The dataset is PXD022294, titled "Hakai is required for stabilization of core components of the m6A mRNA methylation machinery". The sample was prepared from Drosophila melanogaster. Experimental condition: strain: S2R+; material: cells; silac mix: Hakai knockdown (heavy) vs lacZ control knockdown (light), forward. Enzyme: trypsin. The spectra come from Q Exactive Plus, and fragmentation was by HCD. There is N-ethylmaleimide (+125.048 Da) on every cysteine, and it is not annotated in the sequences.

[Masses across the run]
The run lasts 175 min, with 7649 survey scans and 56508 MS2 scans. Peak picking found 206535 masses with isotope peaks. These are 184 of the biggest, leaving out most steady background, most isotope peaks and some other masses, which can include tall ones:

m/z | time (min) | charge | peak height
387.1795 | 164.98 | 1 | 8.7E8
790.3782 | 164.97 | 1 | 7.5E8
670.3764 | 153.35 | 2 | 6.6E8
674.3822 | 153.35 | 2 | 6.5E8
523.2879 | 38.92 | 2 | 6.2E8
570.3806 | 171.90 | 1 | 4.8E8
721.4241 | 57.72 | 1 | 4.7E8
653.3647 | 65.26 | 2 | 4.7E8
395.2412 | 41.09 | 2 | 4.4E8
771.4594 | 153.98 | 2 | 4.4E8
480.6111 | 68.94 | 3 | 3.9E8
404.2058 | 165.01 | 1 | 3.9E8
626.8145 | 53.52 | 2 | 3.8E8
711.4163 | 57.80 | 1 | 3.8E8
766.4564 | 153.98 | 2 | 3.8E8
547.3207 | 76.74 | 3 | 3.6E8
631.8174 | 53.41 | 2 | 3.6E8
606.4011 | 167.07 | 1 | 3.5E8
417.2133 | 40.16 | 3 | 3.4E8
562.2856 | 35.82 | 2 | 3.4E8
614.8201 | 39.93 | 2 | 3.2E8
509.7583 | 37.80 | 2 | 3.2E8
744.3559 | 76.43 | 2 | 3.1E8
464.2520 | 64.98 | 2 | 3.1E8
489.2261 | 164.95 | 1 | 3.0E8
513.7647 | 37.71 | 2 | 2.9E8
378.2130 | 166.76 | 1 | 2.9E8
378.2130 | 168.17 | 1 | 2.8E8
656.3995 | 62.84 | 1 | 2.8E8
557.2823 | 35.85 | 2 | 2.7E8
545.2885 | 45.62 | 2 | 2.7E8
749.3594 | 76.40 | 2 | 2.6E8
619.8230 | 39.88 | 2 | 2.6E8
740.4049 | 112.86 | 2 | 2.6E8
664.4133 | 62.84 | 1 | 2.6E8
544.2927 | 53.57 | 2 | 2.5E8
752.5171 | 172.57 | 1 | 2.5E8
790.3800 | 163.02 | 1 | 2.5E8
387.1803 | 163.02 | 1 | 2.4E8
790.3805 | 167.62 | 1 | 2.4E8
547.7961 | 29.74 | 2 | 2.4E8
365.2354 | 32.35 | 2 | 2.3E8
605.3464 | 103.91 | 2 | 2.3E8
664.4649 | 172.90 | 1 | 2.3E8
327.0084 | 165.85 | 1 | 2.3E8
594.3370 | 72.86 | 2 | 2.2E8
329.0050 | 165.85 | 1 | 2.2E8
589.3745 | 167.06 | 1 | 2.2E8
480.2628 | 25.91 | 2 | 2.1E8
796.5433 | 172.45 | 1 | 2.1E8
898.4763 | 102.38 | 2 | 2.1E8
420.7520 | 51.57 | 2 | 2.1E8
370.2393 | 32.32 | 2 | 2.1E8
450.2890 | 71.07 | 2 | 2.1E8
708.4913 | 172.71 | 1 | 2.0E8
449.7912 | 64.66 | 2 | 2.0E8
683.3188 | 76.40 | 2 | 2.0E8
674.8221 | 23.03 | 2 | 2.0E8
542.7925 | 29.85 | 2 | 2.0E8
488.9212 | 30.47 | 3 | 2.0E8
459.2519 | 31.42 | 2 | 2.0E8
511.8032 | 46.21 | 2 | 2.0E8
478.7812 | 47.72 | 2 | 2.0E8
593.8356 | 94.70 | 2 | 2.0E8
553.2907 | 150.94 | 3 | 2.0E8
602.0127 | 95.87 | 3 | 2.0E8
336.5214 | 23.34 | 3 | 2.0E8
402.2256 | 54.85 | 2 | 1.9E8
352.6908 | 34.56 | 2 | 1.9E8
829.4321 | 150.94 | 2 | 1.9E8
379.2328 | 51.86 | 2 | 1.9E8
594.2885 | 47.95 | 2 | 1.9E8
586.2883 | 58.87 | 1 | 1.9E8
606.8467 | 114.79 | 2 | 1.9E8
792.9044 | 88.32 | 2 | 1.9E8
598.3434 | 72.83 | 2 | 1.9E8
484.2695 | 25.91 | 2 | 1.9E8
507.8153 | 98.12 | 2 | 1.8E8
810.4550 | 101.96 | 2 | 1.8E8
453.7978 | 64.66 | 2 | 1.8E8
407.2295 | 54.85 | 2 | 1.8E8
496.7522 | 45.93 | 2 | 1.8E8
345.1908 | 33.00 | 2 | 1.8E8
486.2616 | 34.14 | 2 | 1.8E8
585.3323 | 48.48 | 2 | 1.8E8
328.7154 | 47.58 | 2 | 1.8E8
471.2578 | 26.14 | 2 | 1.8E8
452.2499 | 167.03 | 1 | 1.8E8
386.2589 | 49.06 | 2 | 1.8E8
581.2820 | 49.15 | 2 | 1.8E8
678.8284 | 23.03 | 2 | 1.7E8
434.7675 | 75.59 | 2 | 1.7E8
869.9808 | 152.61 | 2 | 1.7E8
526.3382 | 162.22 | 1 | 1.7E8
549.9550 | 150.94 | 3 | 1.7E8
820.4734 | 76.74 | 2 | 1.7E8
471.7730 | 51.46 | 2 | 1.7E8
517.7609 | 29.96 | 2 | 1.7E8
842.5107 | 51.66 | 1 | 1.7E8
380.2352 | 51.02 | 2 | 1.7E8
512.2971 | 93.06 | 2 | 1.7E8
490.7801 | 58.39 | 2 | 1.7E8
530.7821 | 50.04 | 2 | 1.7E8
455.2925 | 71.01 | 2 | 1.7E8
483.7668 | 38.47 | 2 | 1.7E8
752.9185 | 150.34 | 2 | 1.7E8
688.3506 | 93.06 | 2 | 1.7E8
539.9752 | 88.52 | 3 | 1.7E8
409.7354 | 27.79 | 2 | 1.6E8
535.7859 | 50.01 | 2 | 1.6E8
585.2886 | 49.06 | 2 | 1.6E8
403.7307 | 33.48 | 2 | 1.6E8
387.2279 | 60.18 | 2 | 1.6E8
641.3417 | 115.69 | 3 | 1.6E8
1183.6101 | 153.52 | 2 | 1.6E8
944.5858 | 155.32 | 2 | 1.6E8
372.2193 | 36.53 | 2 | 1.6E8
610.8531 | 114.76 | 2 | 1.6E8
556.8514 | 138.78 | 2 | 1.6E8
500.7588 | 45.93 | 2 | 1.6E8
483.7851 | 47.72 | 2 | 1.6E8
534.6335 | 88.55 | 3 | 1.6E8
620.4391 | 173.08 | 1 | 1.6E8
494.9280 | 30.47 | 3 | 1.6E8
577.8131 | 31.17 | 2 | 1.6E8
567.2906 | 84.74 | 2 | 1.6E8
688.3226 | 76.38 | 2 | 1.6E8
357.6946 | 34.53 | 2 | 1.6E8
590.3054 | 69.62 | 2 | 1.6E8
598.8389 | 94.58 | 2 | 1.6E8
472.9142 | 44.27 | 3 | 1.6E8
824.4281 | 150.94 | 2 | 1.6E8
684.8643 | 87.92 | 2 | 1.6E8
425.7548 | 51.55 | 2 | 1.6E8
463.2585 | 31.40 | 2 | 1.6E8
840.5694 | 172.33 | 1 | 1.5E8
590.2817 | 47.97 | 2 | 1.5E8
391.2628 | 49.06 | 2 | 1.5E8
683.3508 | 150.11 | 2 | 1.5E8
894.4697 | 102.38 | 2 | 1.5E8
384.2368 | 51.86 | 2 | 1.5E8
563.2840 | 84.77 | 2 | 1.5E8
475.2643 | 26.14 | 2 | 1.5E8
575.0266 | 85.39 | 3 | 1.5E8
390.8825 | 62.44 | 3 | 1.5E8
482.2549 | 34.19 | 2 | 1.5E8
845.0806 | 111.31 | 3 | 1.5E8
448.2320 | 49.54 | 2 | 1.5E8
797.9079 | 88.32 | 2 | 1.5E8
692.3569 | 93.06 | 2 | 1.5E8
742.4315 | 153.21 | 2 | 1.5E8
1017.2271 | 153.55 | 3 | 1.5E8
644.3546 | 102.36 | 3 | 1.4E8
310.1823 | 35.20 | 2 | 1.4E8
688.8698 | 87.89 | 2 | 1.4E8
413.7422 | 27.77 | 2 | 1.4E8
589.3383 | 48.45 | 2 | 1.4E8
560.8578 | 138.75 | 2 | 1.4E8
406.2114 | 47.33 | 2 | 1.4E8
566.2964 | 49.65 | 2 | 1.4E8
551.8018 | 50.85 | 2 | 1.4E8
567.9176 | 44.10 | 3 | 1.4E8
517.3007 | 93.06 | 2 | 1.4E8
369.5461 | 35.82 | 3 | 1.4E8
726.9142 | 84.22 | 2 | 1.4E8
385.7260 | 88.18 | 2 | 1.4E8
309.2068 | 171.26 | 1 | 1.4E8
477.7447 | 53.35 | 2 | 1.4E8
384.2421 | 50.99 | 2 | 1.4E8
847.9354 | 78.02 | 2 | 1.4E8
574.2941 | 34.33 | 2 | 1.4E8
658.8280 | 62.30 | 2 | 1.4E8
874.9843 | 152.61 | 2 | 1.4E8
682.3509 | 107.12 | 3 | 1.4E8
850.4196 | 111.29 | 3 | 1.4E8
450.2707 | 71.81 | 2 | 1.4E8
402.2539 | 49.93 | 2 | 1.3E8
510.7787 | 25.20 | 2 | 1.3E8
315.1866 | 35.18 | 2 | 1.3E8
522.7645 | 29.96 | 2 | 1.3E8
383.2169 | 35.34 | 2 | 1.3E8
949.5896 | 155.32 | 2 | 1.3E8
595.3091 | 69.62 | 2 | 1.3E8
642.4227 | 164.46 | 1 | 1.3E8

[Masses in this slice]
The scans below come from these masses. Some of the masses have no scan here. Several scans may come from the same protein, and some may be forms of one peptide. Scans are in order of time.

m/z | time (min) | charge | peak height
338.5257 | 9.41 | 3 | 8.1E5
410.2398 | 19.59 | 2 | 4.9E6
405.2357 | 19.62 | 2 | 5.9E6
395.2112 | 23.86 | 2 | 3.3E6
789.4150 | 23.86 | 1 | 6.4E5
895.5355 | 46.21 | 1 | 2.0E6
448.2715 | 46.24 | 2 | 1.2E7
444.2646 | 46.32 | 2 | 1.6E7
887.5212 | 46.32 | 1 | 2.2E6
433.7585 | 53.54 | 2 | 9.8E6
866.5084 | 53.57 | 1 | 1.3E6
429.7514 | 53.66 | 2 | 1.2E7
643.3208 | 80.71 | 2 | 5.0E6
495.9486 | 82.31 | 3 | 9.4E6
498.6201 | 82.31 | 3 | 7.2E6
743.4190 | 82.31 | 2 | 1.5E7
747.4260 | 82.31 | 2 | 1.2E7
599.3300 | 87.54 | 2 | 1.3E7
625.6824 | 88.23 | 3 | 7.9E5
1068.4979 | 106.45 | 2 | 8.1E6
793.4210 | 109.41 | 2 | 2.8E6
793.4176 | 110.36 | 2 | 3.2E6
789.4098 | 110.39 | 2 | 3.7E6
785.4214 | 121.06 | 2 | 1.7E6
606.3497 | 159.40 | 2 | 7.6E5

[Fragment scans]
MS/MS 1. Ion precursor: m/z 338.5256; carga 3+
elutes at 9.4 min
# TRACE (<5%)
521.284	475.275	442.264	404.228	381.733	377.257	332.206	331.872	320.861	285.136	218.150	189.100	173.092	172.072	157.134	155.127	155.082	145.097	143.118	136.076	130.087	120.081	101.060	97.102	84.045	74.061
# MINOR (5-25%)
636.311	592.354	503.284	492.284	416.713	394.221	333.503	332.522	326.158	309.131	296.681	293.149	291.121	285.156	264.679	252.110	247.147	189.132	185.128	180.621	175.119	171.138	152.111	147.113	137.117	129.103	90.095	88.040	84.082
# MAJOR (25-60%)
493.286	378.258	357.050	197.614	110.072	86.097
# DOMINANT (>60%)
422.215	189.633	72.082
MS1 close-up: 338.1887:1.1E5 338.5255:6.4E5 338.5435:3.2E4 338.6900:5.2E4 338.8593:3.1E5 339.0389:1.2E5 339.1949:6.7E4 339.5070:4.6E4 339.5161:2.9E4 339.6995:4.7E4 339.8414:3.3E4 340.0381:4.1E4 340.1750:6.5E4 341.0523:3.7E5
Ion assignments: no ion series assigned
Candidate: unknown

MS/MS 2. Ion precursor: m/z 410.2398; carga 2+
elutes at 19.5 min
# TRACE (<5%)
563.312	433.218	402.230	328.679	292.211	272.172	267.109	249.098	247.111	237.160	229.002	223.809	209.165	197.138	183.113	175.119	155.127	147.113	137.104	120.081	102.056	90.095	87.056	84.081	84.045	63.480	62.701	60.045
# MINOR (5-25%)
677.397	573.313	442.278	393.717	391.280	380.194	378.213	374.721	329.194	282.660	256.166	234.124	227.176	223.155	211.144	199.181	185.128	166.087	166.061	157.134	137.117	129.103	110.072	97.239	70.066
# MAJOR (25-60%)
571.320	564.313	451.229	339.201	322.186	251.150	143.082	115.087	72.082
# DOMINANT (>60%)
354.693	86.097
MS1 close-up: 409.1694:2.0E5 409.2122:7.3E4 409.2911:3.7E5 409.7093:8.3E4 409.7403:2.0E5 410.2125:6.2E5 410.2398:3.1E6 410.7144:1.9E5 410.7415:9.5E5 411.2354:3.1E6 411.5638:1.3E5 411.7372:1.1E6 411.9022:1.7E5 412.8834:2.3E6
Ion assignments:
ion	m/z
y1 +R(+10)	185.128
y2 +H	322.186
y3 +E	451.229
y4 +L	564.313
y4²⁺	282.660
y5 +L	677.397
y5²⁺	339.201
y6²⁺ +A	374.721
b2 +AA	143.082
b3 +L	256.166
y3-H2O	433.218
a2	115.087
int LL-CO	199.181
int LL	227.176
int EH-H2O	249.098
int EH	267.109
int LEH	380.194
imm(E-H2O)	84.045
imm(L/I)	86.097
imm(E)	102.056
imm(H)	110.072
Candidate: AALLEHR(+10)
How sure: 99%
Source protein: FI06802p (CG31120-RB, B8A3W8)

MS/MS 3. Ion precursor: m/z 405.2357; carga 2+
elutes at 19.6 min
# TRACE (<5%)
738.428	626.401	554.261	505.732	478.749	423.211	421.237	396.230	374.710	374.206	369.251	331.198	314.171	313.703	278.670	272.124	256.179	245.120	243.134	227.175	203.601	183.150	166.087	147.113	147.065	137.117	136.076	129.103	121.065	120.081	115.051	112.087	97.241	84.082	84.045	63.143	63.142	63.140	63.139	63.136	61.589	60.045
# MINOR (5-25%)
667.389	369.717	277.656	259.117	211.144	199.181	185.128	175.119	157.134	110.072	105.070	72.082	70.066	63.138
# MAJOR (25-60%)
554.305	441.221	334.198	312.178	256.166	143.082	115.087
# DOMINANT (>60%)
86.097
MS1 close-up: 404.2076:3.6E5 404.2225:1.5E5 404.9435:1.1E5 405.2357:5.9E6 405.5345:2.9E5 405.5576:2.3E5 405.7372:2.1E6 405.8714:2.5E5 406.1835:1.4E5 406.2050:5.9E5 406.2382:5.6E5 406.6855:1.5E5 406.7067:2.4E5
Against scan 2, this peptide measures about 10.01 Da lighter. The peaks in common include that scan's b2 and b3. Moved by the same mass, divided by the ion's charge: that scan's y1 to 175.119, y2 to 312.178, y3 to 441.221, y4 to 554.305, y4²⁺ to 277.656.
Ion assignments:
ion	m/z
y1 +R	175.119
y2 +H	312.178
y3 +E	441.221
y4 +L	554.305
y4²⁺	277.656
y5 +L	667.389
y5²⁺	334.198
y6 +A	738.428
y6²⁺	369.717
b2 +AA	143.082
b3 +L	256.166
b4 +L	369.251
y3-H2O	423.211
a2	115.087
precursor-H2O²⁺	396.230
int AL-CO	157.134
int AL	185.128
int LL-CO	199.181
int LL	227.175
int LE	243.134
imm(E-H2O)	84.045
imm(L/I)	86.097
imm(H)	110.072
imm(R-NH3)	112.087
Candidate: AALLEHR
How sure: 99%
Source protein: FI06802p (CG31120-RB, B8A3W8)

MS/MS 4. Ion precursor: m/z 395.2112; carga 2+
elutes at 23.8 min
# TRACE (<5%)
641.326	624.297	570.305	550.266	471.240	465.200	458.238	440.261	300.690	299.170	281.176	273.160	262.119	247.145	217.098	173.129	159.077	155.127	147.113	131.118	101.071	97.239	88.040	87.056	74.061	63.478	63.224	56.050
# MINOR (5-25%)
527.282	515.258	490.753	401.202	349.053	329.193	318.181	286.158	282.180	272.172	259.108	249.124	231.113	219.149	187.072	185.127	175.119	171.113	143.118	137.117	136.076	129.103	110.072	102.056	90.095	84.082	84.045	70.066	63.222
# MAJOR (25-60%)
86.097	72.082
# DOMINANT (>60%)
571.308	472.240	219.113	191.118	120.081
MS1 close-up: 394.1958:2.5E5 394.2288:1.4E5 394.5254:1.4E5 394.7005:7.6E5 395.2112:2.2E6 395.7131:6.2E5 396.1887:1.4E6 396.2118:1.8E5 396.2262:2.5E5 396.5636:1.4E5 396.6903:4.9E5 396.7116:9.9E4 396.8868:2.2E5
Ion assignments:
ion	m/z
y1 +R(+10)	185.127
y3 +SE	401.202
y4 +A	472.240
y5 +V	571.308
y5²⁺	286.158
b2 +AF	219.113
b3 +V	318.181
b5-H2O	458.238
a2	191.118
int VA-CO	143.118
int AS	159.077
int VA	171.113
int FV-CO	219.149
int FV	247.145
imm(V)	72.082
imm(E-H2O)	84.045
imm(E)	102.056
imm(F)	120.081
Candidate: AFVASER(+10)
How sure: 90%
Source protein: FI06802p (CG31120-RB, B8A3W8)

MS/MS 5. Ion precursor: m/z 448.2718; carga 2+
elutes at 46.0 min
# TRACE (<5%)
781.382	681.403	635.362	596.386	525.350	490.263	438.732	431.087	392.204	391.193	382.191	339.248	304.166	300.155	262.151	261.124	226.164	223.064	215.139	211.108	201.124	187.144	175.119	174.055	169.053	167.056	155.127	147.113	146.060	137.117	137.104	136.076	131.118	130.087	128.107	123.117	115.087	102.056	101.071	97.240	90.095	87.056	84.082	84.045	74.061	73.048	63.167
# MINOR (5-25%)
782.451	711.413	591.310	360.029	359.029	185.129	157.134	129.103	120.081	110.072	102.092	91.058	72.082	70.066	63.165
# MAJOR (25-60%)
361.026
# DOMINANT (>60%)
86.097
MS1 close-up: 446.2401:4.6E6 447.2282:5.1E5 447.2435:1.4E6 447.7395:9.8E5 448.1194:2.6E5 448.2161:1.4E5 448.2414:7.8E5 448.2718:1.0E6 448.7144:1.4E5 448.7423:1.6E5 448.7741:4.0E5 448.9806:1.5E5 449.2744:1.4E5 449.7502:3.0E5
Ion assignments:
ion	m/z
y1 +K(+8)	155.127
y2 +A	226.164
y3 +L	339.248
y5 +SV	525.350
y6 +A	596.386
y7 +D	711.413
y8 +A	782.451
b2 +LA	185.129
b3 +D	300.155
y1-H2O	137.117
a2	157.134
imm(V)	72.082
imm(L/I)	86.097
Candidate: LADASVLAK(+8)
How sure: 99%
Source protein: FI06802p (CG31120-RB, B8A3W8)

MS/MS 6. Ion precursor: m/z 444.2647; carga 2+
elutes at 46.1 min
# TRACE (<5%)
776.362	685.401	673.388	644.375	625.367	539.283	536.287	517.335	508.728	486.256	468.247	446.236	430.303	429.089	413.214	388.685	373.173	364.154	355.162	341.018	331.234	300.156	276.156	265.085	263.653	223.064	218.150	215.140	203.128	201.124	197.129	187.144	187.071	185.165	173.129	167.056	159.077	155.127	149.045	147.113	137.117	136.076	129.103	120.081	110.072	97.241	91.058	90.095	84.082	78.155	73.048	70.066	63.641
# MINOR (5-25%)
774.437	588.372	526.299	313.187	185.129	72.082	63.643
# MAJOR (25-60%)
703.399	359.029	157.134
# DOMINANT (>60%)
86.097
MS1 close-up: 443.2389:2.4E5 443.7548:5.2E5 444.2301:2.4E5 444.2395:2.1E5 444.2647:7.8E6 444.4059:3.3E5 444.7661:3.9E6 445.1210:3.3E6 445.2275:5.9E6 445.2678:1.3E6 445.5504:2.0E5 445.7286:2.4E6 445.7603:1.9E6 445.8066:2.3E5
Against scan 5, this peptide measures about 8.01 Da lighter. The peaks in common include scan 5's b2 and b3. Moved by the same mass: that scan's y1 to 147.113, y2 to 218.150, y3 to 331.234, y5 to 517.335, y6 to 588.372.
Ion assignments:
ion	m/z
y1 +K	147.113
y2 +A	218.150
y3 +L	331.234
y4 +V	430.303
y5 +S	517.335
y6 +A	588.372
y7 +D	703.399
y8 +A	774.437
b2 +LA	185.129
b3 +D	300.156
y1-H2O	129.103
y2-NH3	201.124
b6-H2O	539.283
a2	157.134
int AS	159.077
int AD	187.071
int DASV	373.173
imm(V)	72.082
imm(K-NH3)	84.082
imm(L/I)	86.097
Candidate: LADASVLAK
How sure: 99%
Source protein: FI06802p (CG31120-RB, B8A3W8)

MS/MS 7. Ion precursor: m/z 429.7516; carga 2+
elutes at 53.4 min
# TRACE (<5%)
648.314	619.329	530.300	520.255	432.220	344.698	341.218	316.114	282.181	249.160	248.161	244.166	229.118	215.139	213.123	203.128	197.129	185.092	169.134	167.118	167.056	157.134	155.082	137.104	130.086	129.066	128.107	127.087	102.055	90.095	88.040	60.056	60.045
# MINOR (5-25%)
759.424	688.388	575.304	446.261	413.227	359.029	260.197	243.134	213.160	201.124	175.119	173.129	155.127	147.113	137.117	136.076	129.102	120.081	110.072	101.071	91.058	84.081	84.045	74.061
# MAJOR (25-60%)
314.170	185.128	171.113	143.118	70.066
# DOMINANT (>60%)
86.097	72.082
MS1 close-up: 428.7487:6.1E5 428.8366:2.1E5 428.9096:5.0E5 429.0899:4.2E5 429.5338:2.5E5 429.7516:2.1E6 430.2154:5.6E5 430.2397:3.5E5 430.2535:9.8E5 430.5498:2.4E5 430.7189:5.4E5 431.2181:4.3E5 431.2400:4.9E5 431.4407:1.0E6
Ion assignments:
ion	m/z
y1 +K	147.113
y2 +L	260.197
y4 +AD	446.261
y5 +E	575.304
y6 +I	688.388
y6²⁺	344.698
y7 +A	759.424
b2 +VA	171.113
y1-H2O	129.102
y1-NH3	130.086
a2	143.118
int AI-CO	157.134
int AI	185.128
int DL-CO	201.124
int IE-CO	215.139
int DL	229.118
int IE	243.134
int AIE	314.170
int EAD	316.114
imm(V)	72.082
imm(E-H2O)	84.045
imm(K-NH3)	84.081
imm(L/I)	86.097
imm(D)	88.040
imm(E)	102.055
Candidate: VAIEADLK
How sure: 99%
Source protein: FI06802p (CG31120-RB, B8A3W8)

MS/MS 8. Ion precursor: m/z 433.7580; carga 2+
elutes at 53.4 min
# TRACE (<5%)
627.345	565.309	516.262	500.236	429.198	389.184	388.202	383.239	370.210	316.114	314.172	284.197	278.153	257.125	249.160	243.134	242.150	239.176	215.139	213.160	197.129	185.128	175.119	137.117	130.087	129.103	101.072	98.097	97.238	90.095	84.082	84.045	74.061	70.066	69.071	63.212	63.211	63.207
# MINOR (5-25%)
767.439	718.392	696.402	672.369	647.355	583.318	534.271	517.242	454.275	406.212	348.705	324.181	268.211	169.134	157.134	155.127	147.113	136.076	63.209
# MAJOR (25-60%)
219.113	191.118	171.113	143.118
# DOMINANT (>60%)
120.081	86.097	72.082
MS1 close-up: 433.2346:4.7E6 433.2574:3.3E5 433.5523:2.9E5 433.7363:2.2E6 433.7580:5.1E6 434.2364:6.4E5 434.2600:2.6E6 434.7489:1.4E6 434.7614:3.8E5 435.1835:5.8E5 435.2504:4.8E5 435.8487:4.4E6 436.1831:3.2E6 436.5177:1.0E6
Against scan 7, the neutral mass is about 8.01 Da heavier. The peaks in common include scan 7's b2. Shifted by that mass: scan 7's y1 to 155.127, y2 to 268.211, y4 to 454.275, y5 to 583.318, y6 to 696.402.
Ion assignments:
ion	m/z
y1 +K(+8)	155.127
y2 +L	268.211
y3 +D	383.239
y4 +A	454.275
y5 +E	583.318
y6 +I	696.402
y6²⁺	348.705
y7 +A	767.439
b2 +VA	171.113
b3 +I	284.197
y1-H2O	137.117
y5-H2O	565.309
a2	143.118
int AI-CO	157.134
int AI	185.128
int IE-CO	215.139
int IE	243.134
int AIE	314.172
int EAD	316.114
int IEAD	429.198
imm(V)	72.082
imm(E-H2O)	84.045
imm(L/I)	86.097
Candidate: VAIEADLK(+8)
How sure: 99%
Source protein: FI06802p (CG31120-RB, B8A3W8)

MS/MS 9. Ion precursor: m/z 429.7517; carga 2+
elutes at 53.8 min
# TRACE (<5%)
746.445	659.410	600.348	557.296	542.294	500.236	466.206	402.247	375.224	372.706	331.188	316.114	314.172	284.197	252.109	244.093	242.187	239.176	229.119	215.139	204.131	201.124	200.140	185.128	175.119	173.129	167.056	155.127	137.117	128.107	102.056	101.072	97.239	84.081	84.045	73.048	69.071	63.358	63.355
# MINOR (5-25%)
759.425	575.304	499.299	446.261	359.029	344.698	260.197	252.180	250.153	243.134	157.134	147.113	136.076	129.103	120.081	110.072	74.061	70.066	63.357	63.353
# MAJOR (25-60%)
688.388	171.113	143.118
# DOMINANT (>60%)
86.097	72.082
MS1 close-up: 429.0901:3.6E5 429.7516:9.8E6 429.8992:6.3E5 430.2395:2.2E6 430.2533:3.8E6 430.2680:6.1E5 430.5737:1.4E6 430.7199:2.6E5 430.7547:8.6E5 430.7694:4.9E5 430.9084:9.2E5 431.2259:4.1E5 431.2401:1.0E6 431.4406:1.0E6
Same precursor as scan 7 and at about the same time. Shared peaks include scan 7's b2, y1, y2, y4, y5, y6, y6²⁺ and y7.
Ion assignments:
ion	m/z
y1 +K	147.113
y2 +L	260.197
y3 +D	375.224
y4 +A	446.261
y5 +E	575.304
y6 +I	688.388
y6²⁺	344.698
y7 +A	759.425
b2 +VA	171.113
b3 +I	284.197
y1-H2O	129.103
y2-H2O	242.187
y5-H2O	557.296
a2	143.118
int AI-CO	157.134
int AI	185.128
int DL-CO	201.124
int IE-CO	215.139
int DL	229.119
int IE	243.134
int AIE	314.172
int EAD	316.114
imm(V)	72.082
imm(E-H2O)	84.045
imm(K-NH3)	84.081
imm(L/I)	86.097
imm(E)	102.056
Candidate: VAIEADLK
How sure: 99%
Source protein: FI06802p (CG31120-RB, B8A3W8)

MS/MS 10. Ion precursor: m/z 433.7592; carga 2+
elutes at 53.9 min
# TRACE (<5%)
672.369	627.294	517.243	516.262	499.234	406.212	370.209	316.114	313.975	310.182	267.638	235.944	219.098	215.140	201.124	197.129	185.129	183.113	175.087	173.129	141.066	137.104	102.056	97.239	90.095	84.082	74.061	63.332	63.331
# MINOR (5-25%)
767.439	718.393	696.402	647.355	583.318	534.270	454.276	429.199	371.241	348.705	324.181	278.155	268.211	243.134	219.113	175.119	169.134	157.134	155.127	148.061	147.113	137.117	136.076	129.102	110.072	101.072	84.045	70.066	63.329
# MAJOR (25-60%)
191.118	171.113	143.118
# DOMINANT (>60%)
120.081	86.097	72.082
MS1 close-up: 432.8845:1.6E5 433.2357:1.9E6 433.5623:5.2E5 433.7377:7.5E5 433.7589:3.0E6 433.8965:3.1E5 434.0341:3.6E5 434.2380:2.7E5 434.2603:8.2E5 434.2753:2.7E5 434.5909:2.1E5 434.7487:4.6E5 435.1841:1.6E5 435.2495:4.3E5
The same precursor as scan 8 and at about the same time. The peaks in common include that scan's b2, y1, y2, y4, y5, y6, y6²⁺ and y7.
Ion assignments:
ion	m/z
y1 +K(+8)	155.127
y2 +L	268.211
y4 +AD	454.276
y5 +E	583.318
y6 +I	696.402
y6²⁺	348.705
y7 +A	767.439
b2 +VA	171.113
y1-H2O	137.117
a2	143.118
int AI-CO	157.134
int AI	185.129
int IE-CO	215.140
int IE	243.134
int EAD	316.114
int IEAD	429.199
imm(V)	72.082
imm(E-H2O)	84.045
imm(L/I)	86.097
imm(E)	102.056
Candidate: VAIEADLK(+8)
How sure: 99%
Source protein: FI06802p (CG31120-RB, B8A3W8)

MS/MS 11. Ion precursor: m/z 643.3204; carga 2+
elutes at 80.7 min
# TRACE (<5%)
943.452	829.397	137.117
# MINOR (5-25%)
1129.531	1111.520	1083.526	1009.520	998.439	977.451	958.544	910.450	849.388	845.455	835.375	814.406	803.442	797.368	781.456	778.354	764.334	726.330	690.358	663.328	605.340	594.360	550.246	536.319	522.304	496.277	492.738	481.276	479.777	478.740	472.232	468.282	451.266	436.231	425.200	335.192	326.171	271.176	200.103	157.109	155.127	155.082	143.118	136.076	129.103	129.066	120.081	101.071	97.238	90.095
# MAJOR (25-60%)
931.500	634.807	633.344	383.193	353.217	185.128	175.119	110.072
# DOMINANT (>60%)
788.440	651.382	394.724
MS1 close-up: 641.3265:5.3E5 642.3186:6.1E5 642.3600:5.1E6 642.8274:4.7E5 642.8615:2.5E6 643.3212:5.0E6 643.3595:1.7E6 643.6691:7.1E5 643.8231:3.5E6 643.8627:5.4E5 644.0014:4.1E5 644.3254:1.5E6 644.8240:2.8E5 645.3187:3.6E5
Ion assignments:
ion	m/z
y1 +R	175.119
y3 +YL	451.266
y4 +A	522.304
y6 +YE	814.406
y7 +E	943.452
y8 +W	1129.531
b3 +RWE	472.232
b5 +YE	764.334
b6 +A	835.375
b7 +Y	998.439
b8 +L	1111.520
y1-H2O	157.109
y2-NH3	271.176
a8	1083.526
precursor-NH3²⁺	634.807
imm(Y)	136.076
Candidate: RWEYEAYLR
How sure: 99%
Source protein: FI06802p (CG31120-RB, B8A3W8)

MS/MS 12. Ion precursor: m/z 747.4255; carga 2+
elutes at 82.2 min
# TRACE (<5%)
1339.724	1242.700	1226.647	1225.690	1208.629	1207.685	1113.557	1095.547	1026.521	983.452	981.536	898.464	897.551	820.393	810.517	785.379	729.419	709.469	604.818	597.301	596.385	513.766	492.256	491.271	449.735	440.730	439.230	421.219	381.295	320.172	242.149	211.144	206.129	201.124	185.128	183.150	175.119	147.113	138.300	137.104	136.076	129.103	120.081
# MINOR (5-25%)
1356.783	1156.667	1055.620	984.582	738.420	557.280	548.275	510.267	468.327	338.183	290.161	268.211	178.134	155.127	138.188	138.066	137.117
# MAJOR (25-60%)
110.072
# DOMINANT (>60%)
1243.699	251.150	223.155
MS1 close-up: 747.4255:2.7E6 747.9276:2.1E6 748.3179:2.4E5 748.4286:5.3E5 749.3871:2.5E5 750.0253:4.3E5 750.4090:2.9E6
Ion assignments:
ion	m/z
y1 +K(+8)	155.127
y2 +I	268.211
y3 +L	381.295
y4 +S	468.327
y5 +Q	596.385
y6 +L	709.469
y7 +T	810.517
y8 +S	897.551
y9 +S	984.582
y10 +A	1055.620
y11 +T	1156.667
y12 +S	1243.699
y13 +I	1356.783
b2 +HI	251.150
b3 +S	338.183
b4 +T	439.230
b5 +A	510.267
b6 +S	597.301
b8 +ST	785.379
b9 +L	898.464
b9²⁺	449.735
b10 +Q	1026.521
b10²⁺	513.766
b11 +S	1113.557
b11²⁺	557.280
b12 +L	1226.647
b13 +I	1339.724
y1-H2O	137.117
y12-H2O	1225.690
b3-H2O	320.172
b4-H2O	421.219
b5-H2O	492.256
b9-H2O²⁺	440.730
b11-H2O	1095.547
b11-H2O²⁺	548.275
b12-H2O	1208.629
b12-H2O²⁺	604.818
a2	223.155
precursor-H2O²⁺	738.420
int IS	201.124
int LQ	242.149
imm(H)	110.072
Candidate: HISTASSTLQSLIK(+8)
How sure: 99%
Source protein: FI06802p (CG31120-RB, B8A3W8)

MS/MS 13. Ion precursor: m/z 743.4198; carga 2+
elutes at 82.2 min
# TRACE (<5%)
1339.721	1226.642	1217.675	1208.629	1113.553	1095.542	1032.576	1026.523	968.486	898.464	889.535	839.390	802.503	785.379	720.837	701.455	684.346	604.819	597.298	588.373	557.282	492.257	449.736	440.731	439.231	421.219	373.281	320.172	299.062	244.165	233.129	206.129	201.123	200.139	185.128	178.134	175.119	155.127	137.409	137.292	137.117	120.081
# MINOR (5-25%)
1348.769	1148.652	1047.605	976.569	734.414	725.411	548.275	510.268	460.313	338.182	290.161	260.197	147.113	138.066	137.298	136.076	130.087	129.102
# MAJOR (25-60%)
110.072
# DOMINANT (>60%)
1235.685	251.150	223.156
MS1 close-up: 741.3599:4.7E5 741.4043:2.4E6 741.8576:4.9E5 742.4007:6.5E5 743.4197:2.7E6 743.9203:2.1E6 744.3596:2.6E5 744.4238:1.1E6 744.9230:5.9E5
Against scan 12, this peptide measures about 8.01 Da lighter. The peaks in common include scan 12's b8, b9, b9²⁺, b10, b11, b11²⁺, b12 and b13. Shifted by that mass: scan 12's y1 to 147.113, y2 to 260.197, y3 to 373.281, y4 to 460.313, y5 to 588.373.
Ion assignments:
ion	m/z
y1 +K	147.113
y2 +I	260.197
y3 +L	373.281
y4 +S	460.313
y5 +Q	588.373
y6 +L	701.455
y7 +T	802.503
y8 +S	889.535
y9 +S	976.569
y10 +A	1047.605
y11 +T	1148.652
y12 +S	1235.685
y13 +I	1348.769
b2 +HI	251.150
b3 +S	338.182
b4 +T	439.231
b5 +A	510.268
b6 +S	597.298
b8 +ST	785.379
b9 +L	898.464
b9²⁺	449.736
b10 +Q	1026.523
b11 +S	1113.553
b11²⁺	557.282
b12 +L	1226.642
b13 +I	1339.721
y1-H2O	129.102
y1-NH3	130.087
y12-H2O	1217.675
b3-H2O	320.172
b4-H2O	421.219
b5-H2O	492.257
b9-H2O²⁺	440.731
b11-H2O	1095.542
b11-H2O²⁺	548.275
b12-H2O	1208.629
b12-H2O²⁺	604.819
a2	223.156
precursor-H2O²⁺	734.414
int IS	201.123
imm(H)	110.072
Candidate: HISTASSTLQSLIK
How sure: 99%
Source protein: FI06802p (CG31120-RB, B8A3W8)

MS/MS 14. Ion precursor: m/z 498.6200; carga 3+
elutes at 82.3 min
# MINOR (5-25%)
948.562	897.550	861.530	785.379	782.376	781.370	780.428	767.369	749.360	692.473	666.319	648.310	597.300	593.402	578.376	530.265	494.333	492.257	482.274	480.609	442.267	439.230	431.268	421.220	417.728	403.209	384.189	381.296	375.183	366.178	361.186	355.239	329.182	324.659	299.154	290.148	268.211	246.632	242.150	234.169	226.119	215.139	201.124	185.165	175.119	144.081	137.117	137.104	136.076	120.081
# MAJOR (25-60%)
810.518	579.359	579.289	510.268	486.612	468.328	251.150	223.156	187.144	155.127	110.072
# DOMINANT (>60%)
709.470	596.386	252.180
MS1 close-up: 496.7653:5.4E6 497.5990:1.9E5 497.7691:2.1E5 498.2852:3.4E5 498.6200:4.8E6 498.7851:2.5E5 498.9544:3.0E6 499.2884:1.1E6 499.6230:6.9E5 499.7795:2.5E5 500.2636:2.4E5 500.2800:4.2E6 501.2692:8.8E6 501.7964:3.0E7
The same neutral mass as scan 12, in a different charge state and at about the same time. Recurring here: scan 12's y1, y2, y3, y4, y5, y6, y7 and y8.
Ion assignments:
ion	m/z
y1 +K(+8)	155.127
y2 +I	268.211
y3 +L	381.296
y4 +S	468.328
y5 +Q	596.386
y6 +L	709.470
y6²⁺	355.239
y7 +T	810.518
y8 +S	897.550
b2 +HI	251.150
b4 +ST	439.230
b5 +A	510.268
b6 +S	597.300
b6²⁺	299.154
b8 +ST	785.379
y1-H2O	137.117
y5-H2O	578.376
y5-NH3	579.359
b4-H2O	421.220
b5-H2O	492.257
b5-H2O²⁺	246.632
b6-H2O	579.289
b6-H2O²⁺	290.148
b7-H2O	666.319
b8-H2O	767.369
b8-H2O²⁺	384.189
a2	223.156
a5	482.274
int TL-CO	187.144
int IS	201.124
int TL	215.139
int LQ	242.150
int LQS	329.182
int LQSL	442.267
imm(H)	110.072
Candidate: HISTASSTLQSLIK(+8)
How sure: 99%
Source protein: FI06802p (CG31120-RB, B8A3W8)

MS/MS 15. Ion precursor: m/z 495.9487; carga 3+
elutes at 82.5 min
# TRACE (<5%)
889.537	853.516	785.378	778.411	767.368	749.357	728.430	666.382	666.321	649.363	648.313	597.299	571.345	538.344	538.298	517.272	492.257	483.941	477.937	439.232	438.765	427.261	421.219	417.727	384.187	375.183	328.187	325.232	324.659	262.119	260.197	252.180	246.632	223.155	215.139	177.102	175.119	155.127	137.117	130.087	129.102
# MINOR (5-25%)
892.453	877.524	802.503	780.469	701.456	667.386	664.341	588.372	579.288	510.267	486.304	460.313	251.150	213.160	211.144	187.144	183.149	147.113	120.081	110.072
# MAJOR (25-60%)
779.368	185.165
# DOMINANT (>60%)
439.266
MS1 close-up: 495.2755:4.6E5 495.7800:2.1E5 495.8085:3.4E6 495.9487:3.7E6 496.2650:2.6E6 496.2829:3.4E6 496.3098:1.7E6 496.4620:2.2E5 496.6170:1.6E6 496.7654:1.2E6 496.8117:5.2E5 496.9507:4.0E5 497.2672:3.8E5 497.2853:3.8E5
The same neutral mass as scan 13, at another charge and at about the same time. Shared peaks include scan 13's b8, y1, y2, y4, y5, y6, y7 and y8.
Ion assignments:
ion	m/z
y1 +K	147.113
y2 +I	260.197
y3²⁺ +L	187.144
y4 +S	460.313
y5 +Q	588.372
y6 +L	701.456
y7 +T	802.503
y8 +S	889.537
b2 +HI	251.150
b4 +ST	439.232
b5 +A	510.267
b6 +S	597.299
b8 +ST	785.378
y1-H2O	129.102
y1-NH3	130.087
y5-NH3	571.345
b4-H2O	421.219
b5-H2O	492.257
b5-H2O²⁺	246.632
b6-H2O	579.288
b7-H2O	666.321
b8-H2O	767.368
b8-H2O²⁺	384.187
a2	223.155
imm(H)	110.072
Candidate: HISTASSTLQSLIK
How sure: 99%
Source protein: FI06802p (CG31120-RB, B8A3W8)

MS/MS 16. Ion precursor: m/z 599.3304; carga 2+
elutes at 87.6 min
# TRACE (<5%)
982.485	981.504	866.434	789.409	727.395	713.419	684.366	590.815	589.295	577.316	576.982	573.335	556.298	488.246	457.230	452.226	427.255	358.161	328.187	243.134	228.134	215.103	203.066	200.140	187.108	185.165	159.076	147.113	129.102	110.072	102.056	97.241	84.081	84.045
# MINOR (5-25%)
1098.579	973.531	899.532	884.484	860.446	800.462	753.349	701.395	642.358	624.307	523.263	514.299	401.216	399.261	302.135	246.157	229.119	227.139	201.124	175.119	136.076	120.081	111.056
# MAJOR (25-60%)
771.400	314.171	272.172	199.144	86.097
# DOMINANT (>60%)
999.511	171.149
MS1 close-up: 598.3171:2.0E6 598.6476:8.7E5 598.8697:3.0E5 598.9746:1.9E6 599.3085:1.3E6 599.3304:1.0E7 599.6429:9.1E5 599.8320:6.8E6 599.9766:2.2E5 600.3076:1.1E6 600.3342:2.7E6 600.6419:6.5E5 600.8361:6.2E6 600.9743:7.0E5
Ion assignments:
ion	m/z
y1 +R	175.119
y2 +P	272.172
y3 +E	401.216
y4 +L	514.299
y5 +Q	642.358
y6 +E	771.400
y7 +I	884.484
y8 +D	999.511
y9 +V	1098.579
b2 +VV	199.144
b3 +D	314.171
b4 +I	427.255
b5 +E	556.298
y8-H2O	981.504
y8-NH3	982.485
a2	171.149
a4	399.261
precursor-NH3²⁺	590.815
int VD-CO	187.108
int DI-CO	201.124
int VD	215.103
int DI	229.119
int IE	243.134
int VDI	328.187
int DIE	358.161
int VDIE	457.230
imm(E-H2O)	84.045
imm(L/I)	86.097
imm(E)	102.056
Candidate: VVDIEQLEPR
How sure: 99%
Source protein: FI06802p (CG31120-RB, B8A3W8)

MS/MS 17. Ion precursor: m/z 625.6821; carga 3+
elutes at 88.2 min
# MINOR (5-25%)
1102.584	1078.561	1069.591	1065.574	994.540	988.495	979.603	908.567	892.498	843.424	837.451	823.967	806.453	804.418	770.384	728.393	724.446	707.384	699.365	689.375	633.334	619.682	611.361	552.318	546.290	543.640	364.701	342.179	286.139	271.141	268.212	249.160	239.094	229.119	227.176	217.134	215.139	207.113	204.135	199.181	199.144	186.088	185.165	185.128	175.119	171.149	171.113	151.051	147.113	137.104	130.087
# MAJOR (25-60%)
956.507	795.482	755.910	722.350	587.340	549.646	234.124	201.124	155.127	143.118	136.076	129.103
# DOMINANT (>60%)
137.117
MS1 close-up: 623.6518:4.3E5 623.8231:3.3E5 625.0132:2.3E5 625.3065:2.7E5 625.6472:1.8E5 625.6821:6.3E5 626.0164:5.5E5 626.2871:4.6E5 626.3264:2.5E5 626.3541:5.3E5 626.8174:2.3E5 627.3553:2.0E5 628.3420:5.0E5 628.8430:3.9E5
Ion assignments:
ion	m/z
y1 +K(+8)	155.127
y2 +I	268.212
y6	728.393
y6²⁺	364.701
y7 +D	843.424
y8 +L	956.507
y9 +L	1069.591
y12²⁺ +DNV	699.365
y13²⁺ +L	755.910
y14²⁺ +K(+8)	823.967
y14³⁺	549.646
y15³⁺ +L	587.340
b2 +DL	229.119
b6	707.384
b7 +V	806.453
b14²⁺	804.418
y1-H2O	137.117
b6-H2O	689.375
a2	201.124
precursor-H2O³⁺	619.682
Candidate: DLK(+8)LDNVLLDHEGHIK(+8)
How sure: 99%
Source protein: Atypical protein kinase C (aPKC, A1Z9X0)

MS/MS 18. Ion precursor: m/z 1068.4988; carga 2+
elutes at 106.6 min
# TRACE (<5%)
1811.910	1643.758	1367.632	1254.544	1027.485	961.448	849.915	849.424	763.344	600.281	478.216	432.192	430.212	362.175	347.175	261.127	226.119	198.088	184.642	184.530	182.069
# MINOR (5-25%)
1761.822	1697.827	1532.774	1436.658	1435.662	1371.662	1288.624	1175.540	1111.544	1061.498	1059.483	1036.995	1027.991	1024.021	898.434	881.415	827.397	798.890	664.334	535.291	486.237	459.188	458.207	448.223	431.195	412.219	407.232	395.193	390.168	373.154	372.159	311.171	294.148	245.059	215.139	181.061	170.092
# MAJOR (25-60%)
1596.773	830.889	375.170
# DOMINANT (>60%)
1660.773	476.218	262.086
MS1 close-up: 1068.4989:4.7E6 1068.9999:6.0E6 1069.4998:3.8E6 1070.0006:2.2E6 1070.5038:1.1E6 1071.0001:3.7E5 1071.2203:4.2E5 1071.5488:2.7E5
Ion assignments: no ion series assigned
Candidate: none found

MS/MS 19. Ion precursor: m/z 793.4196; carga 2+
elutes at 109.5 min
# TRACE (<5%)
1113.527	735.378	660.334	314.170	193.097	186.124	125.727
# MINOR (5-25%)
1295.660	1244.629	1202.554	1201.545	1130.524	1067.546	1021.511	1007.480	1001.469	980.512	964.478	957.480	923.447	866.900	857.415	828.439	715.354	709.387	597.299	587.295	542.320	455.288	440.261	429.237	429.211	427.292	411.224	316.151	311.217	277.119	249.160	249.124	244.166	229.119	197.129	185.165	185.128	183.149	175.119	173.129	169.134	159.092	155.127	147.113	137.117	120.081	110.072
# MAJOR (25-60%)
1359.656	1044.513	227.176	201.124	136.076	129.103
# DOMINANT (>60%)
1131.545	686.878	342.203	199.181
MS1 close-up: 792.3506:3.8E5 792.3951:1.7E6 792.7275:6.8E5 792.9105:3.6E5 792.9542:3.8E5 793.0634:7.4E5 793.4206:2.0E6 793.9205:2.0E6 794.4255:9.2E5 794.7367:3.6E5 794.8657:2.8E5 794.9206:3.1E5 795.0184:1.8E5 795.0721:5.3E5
Ion assignments:
ion	m/z
y1 +K(+8)	155.127
y3 +GV	311.217
y4 +E	440.261
y5 +M(ox)	587.295
y6 +Q	715.354
y7 +L	828.439
y8 +E	957.480
y9 +S	1044.513
y10 +S	1131.545
y11 +I	1244.629
y12 +D	1359.656
b2 +LL	227.176
b3 +D	342.203
b4 +I	455.288
b5 +S	542.320
y1-H2O	137.117
y9-CH4SO	980.512
y10-CH4SO	1067.546
y10-H2O	1113.527
y12-CH4SO	1295.660
a2	199.181
a4	427.292
int IS-CO	173.129
int IS	201.124
int LD	229.119
int DIS	316.151
int LDIS	429.237
Candidate: LLDISSELQM(ox)EGVK(+8)
How sure: 99%
Source protein: FI06802p (CG31120-RB, B8A3W8)

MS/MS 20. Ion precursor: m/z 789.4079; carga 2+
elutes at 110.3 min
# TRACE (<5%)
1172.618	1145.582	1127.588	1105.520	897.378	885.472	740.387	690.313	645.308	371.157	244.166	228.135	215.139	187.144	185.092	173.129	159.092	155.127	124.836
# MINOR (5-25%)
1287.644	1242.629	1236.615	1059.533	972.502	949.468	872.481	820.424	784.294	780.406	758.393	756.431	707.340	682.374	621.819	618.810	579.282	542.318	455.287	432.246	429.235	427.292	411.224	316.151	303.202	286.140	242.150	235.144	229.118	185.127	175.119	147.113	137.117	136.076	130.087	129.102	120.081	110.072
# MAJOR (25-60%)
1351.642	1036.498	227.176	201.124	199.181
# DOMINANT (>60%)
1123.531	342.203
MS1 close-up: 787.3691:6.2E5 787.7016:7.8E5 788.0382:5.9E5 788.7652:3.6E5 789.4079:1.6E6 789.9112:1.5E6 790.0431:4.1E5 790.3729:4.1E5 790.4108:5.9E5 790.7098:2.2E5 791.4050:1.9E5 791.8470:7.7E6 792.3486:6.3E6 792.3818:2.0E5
Against scan 19, this peptide measures about 8.02 Da lighter. The peaks in common include scan 19's b2, b3, b4 and b5. Shifted by that mass: scan 19's y3 to 303.202, y4 to 432.246, y5 to 579.282, y6 to 707.340, y7 to 820.424.
Ion assignments:
ion	m/z
y1 +K	147.113
y3 +GV	303.202
y4 +E	432.246
y5 +M(ox)	579.282
y6 +Q	707.340
y7 +L	820.424
y8 +E	949.468
y9 +S	1036.498
y10 +S	1123.531
y11 +I	1236.615
y11²⁺	618.810
y12 +D	1351.642
b2 +LL	227.176
b3 +D	342.203
b4 +I	455.287
b5 +S	542.318
b7 +SE	758.393
y1-H2O	129.102
y1-NH3	130.087
y6-NH3	690.313
y7-CH4SO	756.431
y8-CH4SO	885.472
y9-CH4SO	972.502
y10-CH4SO	1059.533
y10-H2O	1105.520
y11-CH4SO	1172.618
y12-CH4SO	1287.644
b7-H2O	740.387
a2	199.181
a4	427.292
precursor-H2O²⁺	780.406
int IS-CO	173.129
int IS	201.124
int LD	229.118
int LQ	242.150
int EGV	286.140
int DIS	316.151
int LDIS	429.235
Candidate: LLDISSELQM(ox)EGVK
How sure: 99%
Source protein: FI06802p (CG31120-RB, B8A3W8)

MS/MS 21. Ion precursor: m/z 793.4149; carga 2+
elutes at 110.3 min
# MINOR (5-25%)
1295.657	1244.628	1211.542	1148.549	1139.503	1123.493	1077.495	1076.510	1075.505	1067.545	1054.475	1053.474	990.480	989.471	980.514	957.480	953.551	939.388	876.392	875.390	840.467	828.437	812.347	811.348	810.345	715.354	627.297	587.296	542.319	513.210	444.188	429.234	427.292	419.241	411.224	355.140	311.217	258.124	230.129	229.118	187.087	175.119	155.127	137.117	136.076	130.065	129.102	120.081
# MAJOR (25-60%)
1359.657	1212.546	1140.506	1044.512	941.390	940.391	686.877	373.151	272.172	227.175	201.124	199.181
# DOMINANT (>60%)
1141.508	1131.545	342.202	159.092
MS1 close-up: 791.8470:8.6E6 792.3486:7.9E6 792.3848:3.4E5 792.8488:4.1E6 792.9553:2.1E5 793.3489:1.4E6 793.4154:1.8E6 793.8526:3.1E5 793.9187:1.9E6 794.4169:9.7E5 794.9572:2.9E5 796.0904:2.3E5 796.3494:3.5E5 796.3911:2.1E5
Same precursor as scan 19. The peaks in common include that scan's y5, y6, y7, y8, y9, y10, y11 and y12.
Ion assignments:
ion	m/z
y1 +K(+8)	155.127
y3 +GV	311.217
y5 +M(ox)E	587.296
y6 +Q	715.354
y7 +L	828.437
y8 +E	957.480
y9 +S	1044.512
y10 +S	1131.545
y11 +I	1244.628
y12 +D	1359.657
b2 +LL	227.175
b3 +D	342.202
b5 +IS	542.319
y1-H2O	137.117
y9-CH4SO	980.514
y10-CH4SO	1067.545
y12-CH4SO	1295.657
a2	199.181
int LDIS	429.234
Candidate: LLDISSELQM(ox)EGVK(+8)
How sure: 99%
Source protein: FI06802p (CG31120-RB, B8A3W8)

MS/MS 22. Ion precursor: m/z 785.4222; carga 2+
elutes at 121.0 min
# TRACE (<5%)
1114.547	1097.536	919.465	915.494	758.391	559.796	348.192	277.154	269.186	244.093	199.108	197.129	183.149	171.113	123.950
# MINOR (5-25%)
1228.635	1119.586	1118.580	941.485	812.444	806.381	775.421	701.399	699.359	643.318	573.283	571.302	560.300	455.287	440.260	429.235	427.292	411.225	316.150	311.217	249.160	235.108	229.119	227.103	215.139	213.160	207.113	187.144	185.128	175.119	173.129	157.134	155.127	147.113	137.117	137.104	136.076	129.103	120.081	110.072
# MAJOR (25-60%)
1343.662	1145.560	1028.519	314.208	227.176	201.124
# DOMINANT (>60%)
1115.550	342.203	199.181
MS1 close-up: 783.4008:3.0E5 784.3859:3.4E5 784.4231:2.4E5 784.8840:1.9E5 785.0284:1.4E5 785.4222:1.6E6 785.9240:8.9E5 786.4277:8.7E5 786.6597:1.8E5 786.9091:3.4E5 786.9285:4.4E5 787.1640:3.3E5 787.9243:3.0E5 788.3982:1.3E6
Compared with scan 21, this peptide measures about 15.99 Da lighter. Shared peaks include scan 21's b2, b3, y1 and y3. Moved by the same mass: scan 21's y5 to 571.302, y6 to 699.359, y7 to 812.444, y8 to 941.485, y9 to 1028.519.
Ion assignments:
ion	m/z
y1 +K(+8)	155.127
y3 +GV	311.217
y4 +E	440.260
y5 +M	571.302
y6 +Q	699.359
y7 +L	812.444
y8 +E	941.485
y9 +S	1028.519
y10 +S	1115.550
y11 +I	1228.635
y12 +D	1343.662
b2 +LL	227.176
b3 +D	342.203
b4 +I	455.287
b7 +SSE	758.391
y1-H2O	137.117
y10-H2O	1097.536
a2	199.181
a3	314.208
a4	427.292
int IS-CO	173.129
int IS	201.124
int LD	229.119
int DIS	316.150
int LDIS	429.235
Candidate: LLDISSELQMEGVK(+8)
How sure: 99%
Source protein: FI06802p (CG31120-RB, B8A3W8)

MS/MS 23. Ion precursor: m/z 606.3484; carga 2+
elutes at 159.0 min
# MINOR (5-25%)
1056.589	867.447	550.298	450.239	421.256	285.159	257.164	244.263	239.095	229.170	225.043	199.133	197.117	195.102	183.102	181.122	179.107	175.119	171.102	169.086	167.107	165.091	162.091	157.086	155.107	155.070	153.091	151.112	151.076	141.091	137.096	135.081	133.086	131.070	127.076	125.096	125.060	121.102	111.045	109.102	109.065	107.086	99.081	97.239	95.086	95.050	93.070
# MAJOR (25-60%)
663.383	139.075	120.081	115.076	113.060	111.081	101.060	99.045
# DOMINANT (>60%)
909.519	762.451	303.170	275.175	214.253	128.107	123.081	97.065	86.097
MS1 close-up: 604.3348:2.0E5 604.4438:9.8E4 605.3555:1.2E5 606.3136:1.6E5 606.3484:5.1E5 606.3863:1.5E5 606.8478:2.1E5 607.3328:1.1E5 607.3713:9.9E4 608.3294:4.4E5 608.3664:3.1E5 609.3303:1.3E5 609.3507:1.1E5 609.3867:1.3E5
Ion assignments:
ion	m/z
y1 +R	175.119
y3 +FV	421.256
y4 +E	550.298
y5 +I	663.383
y6 +V	762.451
y7 +F	909.519
y8 +F	1056.589
b2 +(ac)-LF	303.170
b3 +F	450.239
b2-H2O	285.159
a1	128.107
a2	275.175
imm(L/I)	86.097
imm(F)	120.081
Candidate: (ac)-LFFVIEFVR
How sure: 80%
Source protein: Atypical protein kinase C (aPKC, A1Z9X0), if the peptide is right

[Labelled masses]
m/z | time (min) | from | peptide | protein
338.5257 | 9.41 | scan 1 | unlabelled | -
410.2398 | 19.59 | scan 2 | AALLEHR(+10) | FI06802p (B8A3W8)
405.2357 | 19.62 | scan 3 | AALLEHR | FI06802p (B8A3W8)
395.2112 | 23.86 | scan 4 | AFVASER(+10) | FI06802p (B8A3W8)
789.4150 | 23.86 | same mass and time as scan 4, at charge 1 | AFVASER(+10) | FI06802p (B8A3W8)
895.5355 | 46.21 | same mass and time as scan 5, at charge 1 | LADASVLAK(+8) | FI06802p (B8A3W8)
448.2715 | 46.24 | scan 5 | LADASVLAK(+8) | FI06802p (B8A3W8)
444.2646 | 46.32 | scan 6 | LADASVLAK | FI06802p (B8A3W8)
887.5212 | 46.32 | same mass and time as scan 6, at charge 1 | LADASVLAK | FI06802p (B8A3W8)
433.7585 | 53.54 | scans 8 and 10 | VAIEADLK(+8) | FI06802p (B8A3W8)
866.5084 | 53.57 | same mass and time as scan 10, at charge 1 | VAIEADLK(+8) | FI06802p (B8A3W8)
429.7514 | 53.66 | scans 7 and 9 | VAIEADLK | FI06802p (B8A3W8)
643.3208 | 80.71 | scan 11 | RWEYEAYLR | FI06802p (B8A3W8)
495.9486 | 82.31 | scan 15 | HISTASSTLQSLIK | FI06802p (B8A3W8)
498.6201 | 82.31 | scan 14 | HISTASSTLQSLIK(+8) | FI06802p (B8A3W8)
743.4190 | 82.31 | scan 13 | HISTASSTLQSLIK | FI06802p (B8A3W8)
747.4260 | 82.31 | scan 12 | HISTASSTLQSLIK(+8) | FI06802p (B8A3W8)
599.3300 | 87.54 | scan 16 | VVDIEQLEPR | FI06802p (B8A3W8)
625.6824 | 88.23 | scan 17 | DLK(+8)LDNVLLDHEGHIK(+8) | aPKC
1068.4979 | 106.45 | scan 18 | unlabelled | -
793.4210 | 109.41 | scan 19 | LLDISSELQM(ox)EGVK(+8) | FI06802p (B8A3W8)
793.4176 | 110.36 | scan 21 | LLDISSELQM(ox)EGVK(+8) | FI06802p (B8A3W8)
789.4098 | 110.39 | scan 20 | LLDISSELQM(ox)EGVK | FI06802p (B8A3W8)
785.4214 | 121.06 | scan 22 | LLDISSELQMEGVK(+8) | FI06802p (B8A3W8)
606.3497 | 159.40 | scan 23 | (ac)-LFFVIEFVR (uncertain) | aPKC, if the peptide is right

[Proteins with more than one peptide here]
- Scans 2, 3, 4, 5, 6, 7, 8, 9, 10, 11, 12, 13, 14, 15, 16, 19, 20, 21 and 22: 8 peptides of FI06802p (CG31120-RB, B8A3W8). These scans cover residues 275-282, 402-434, 440-453, 483-498 and 500-506 of its 559 residues.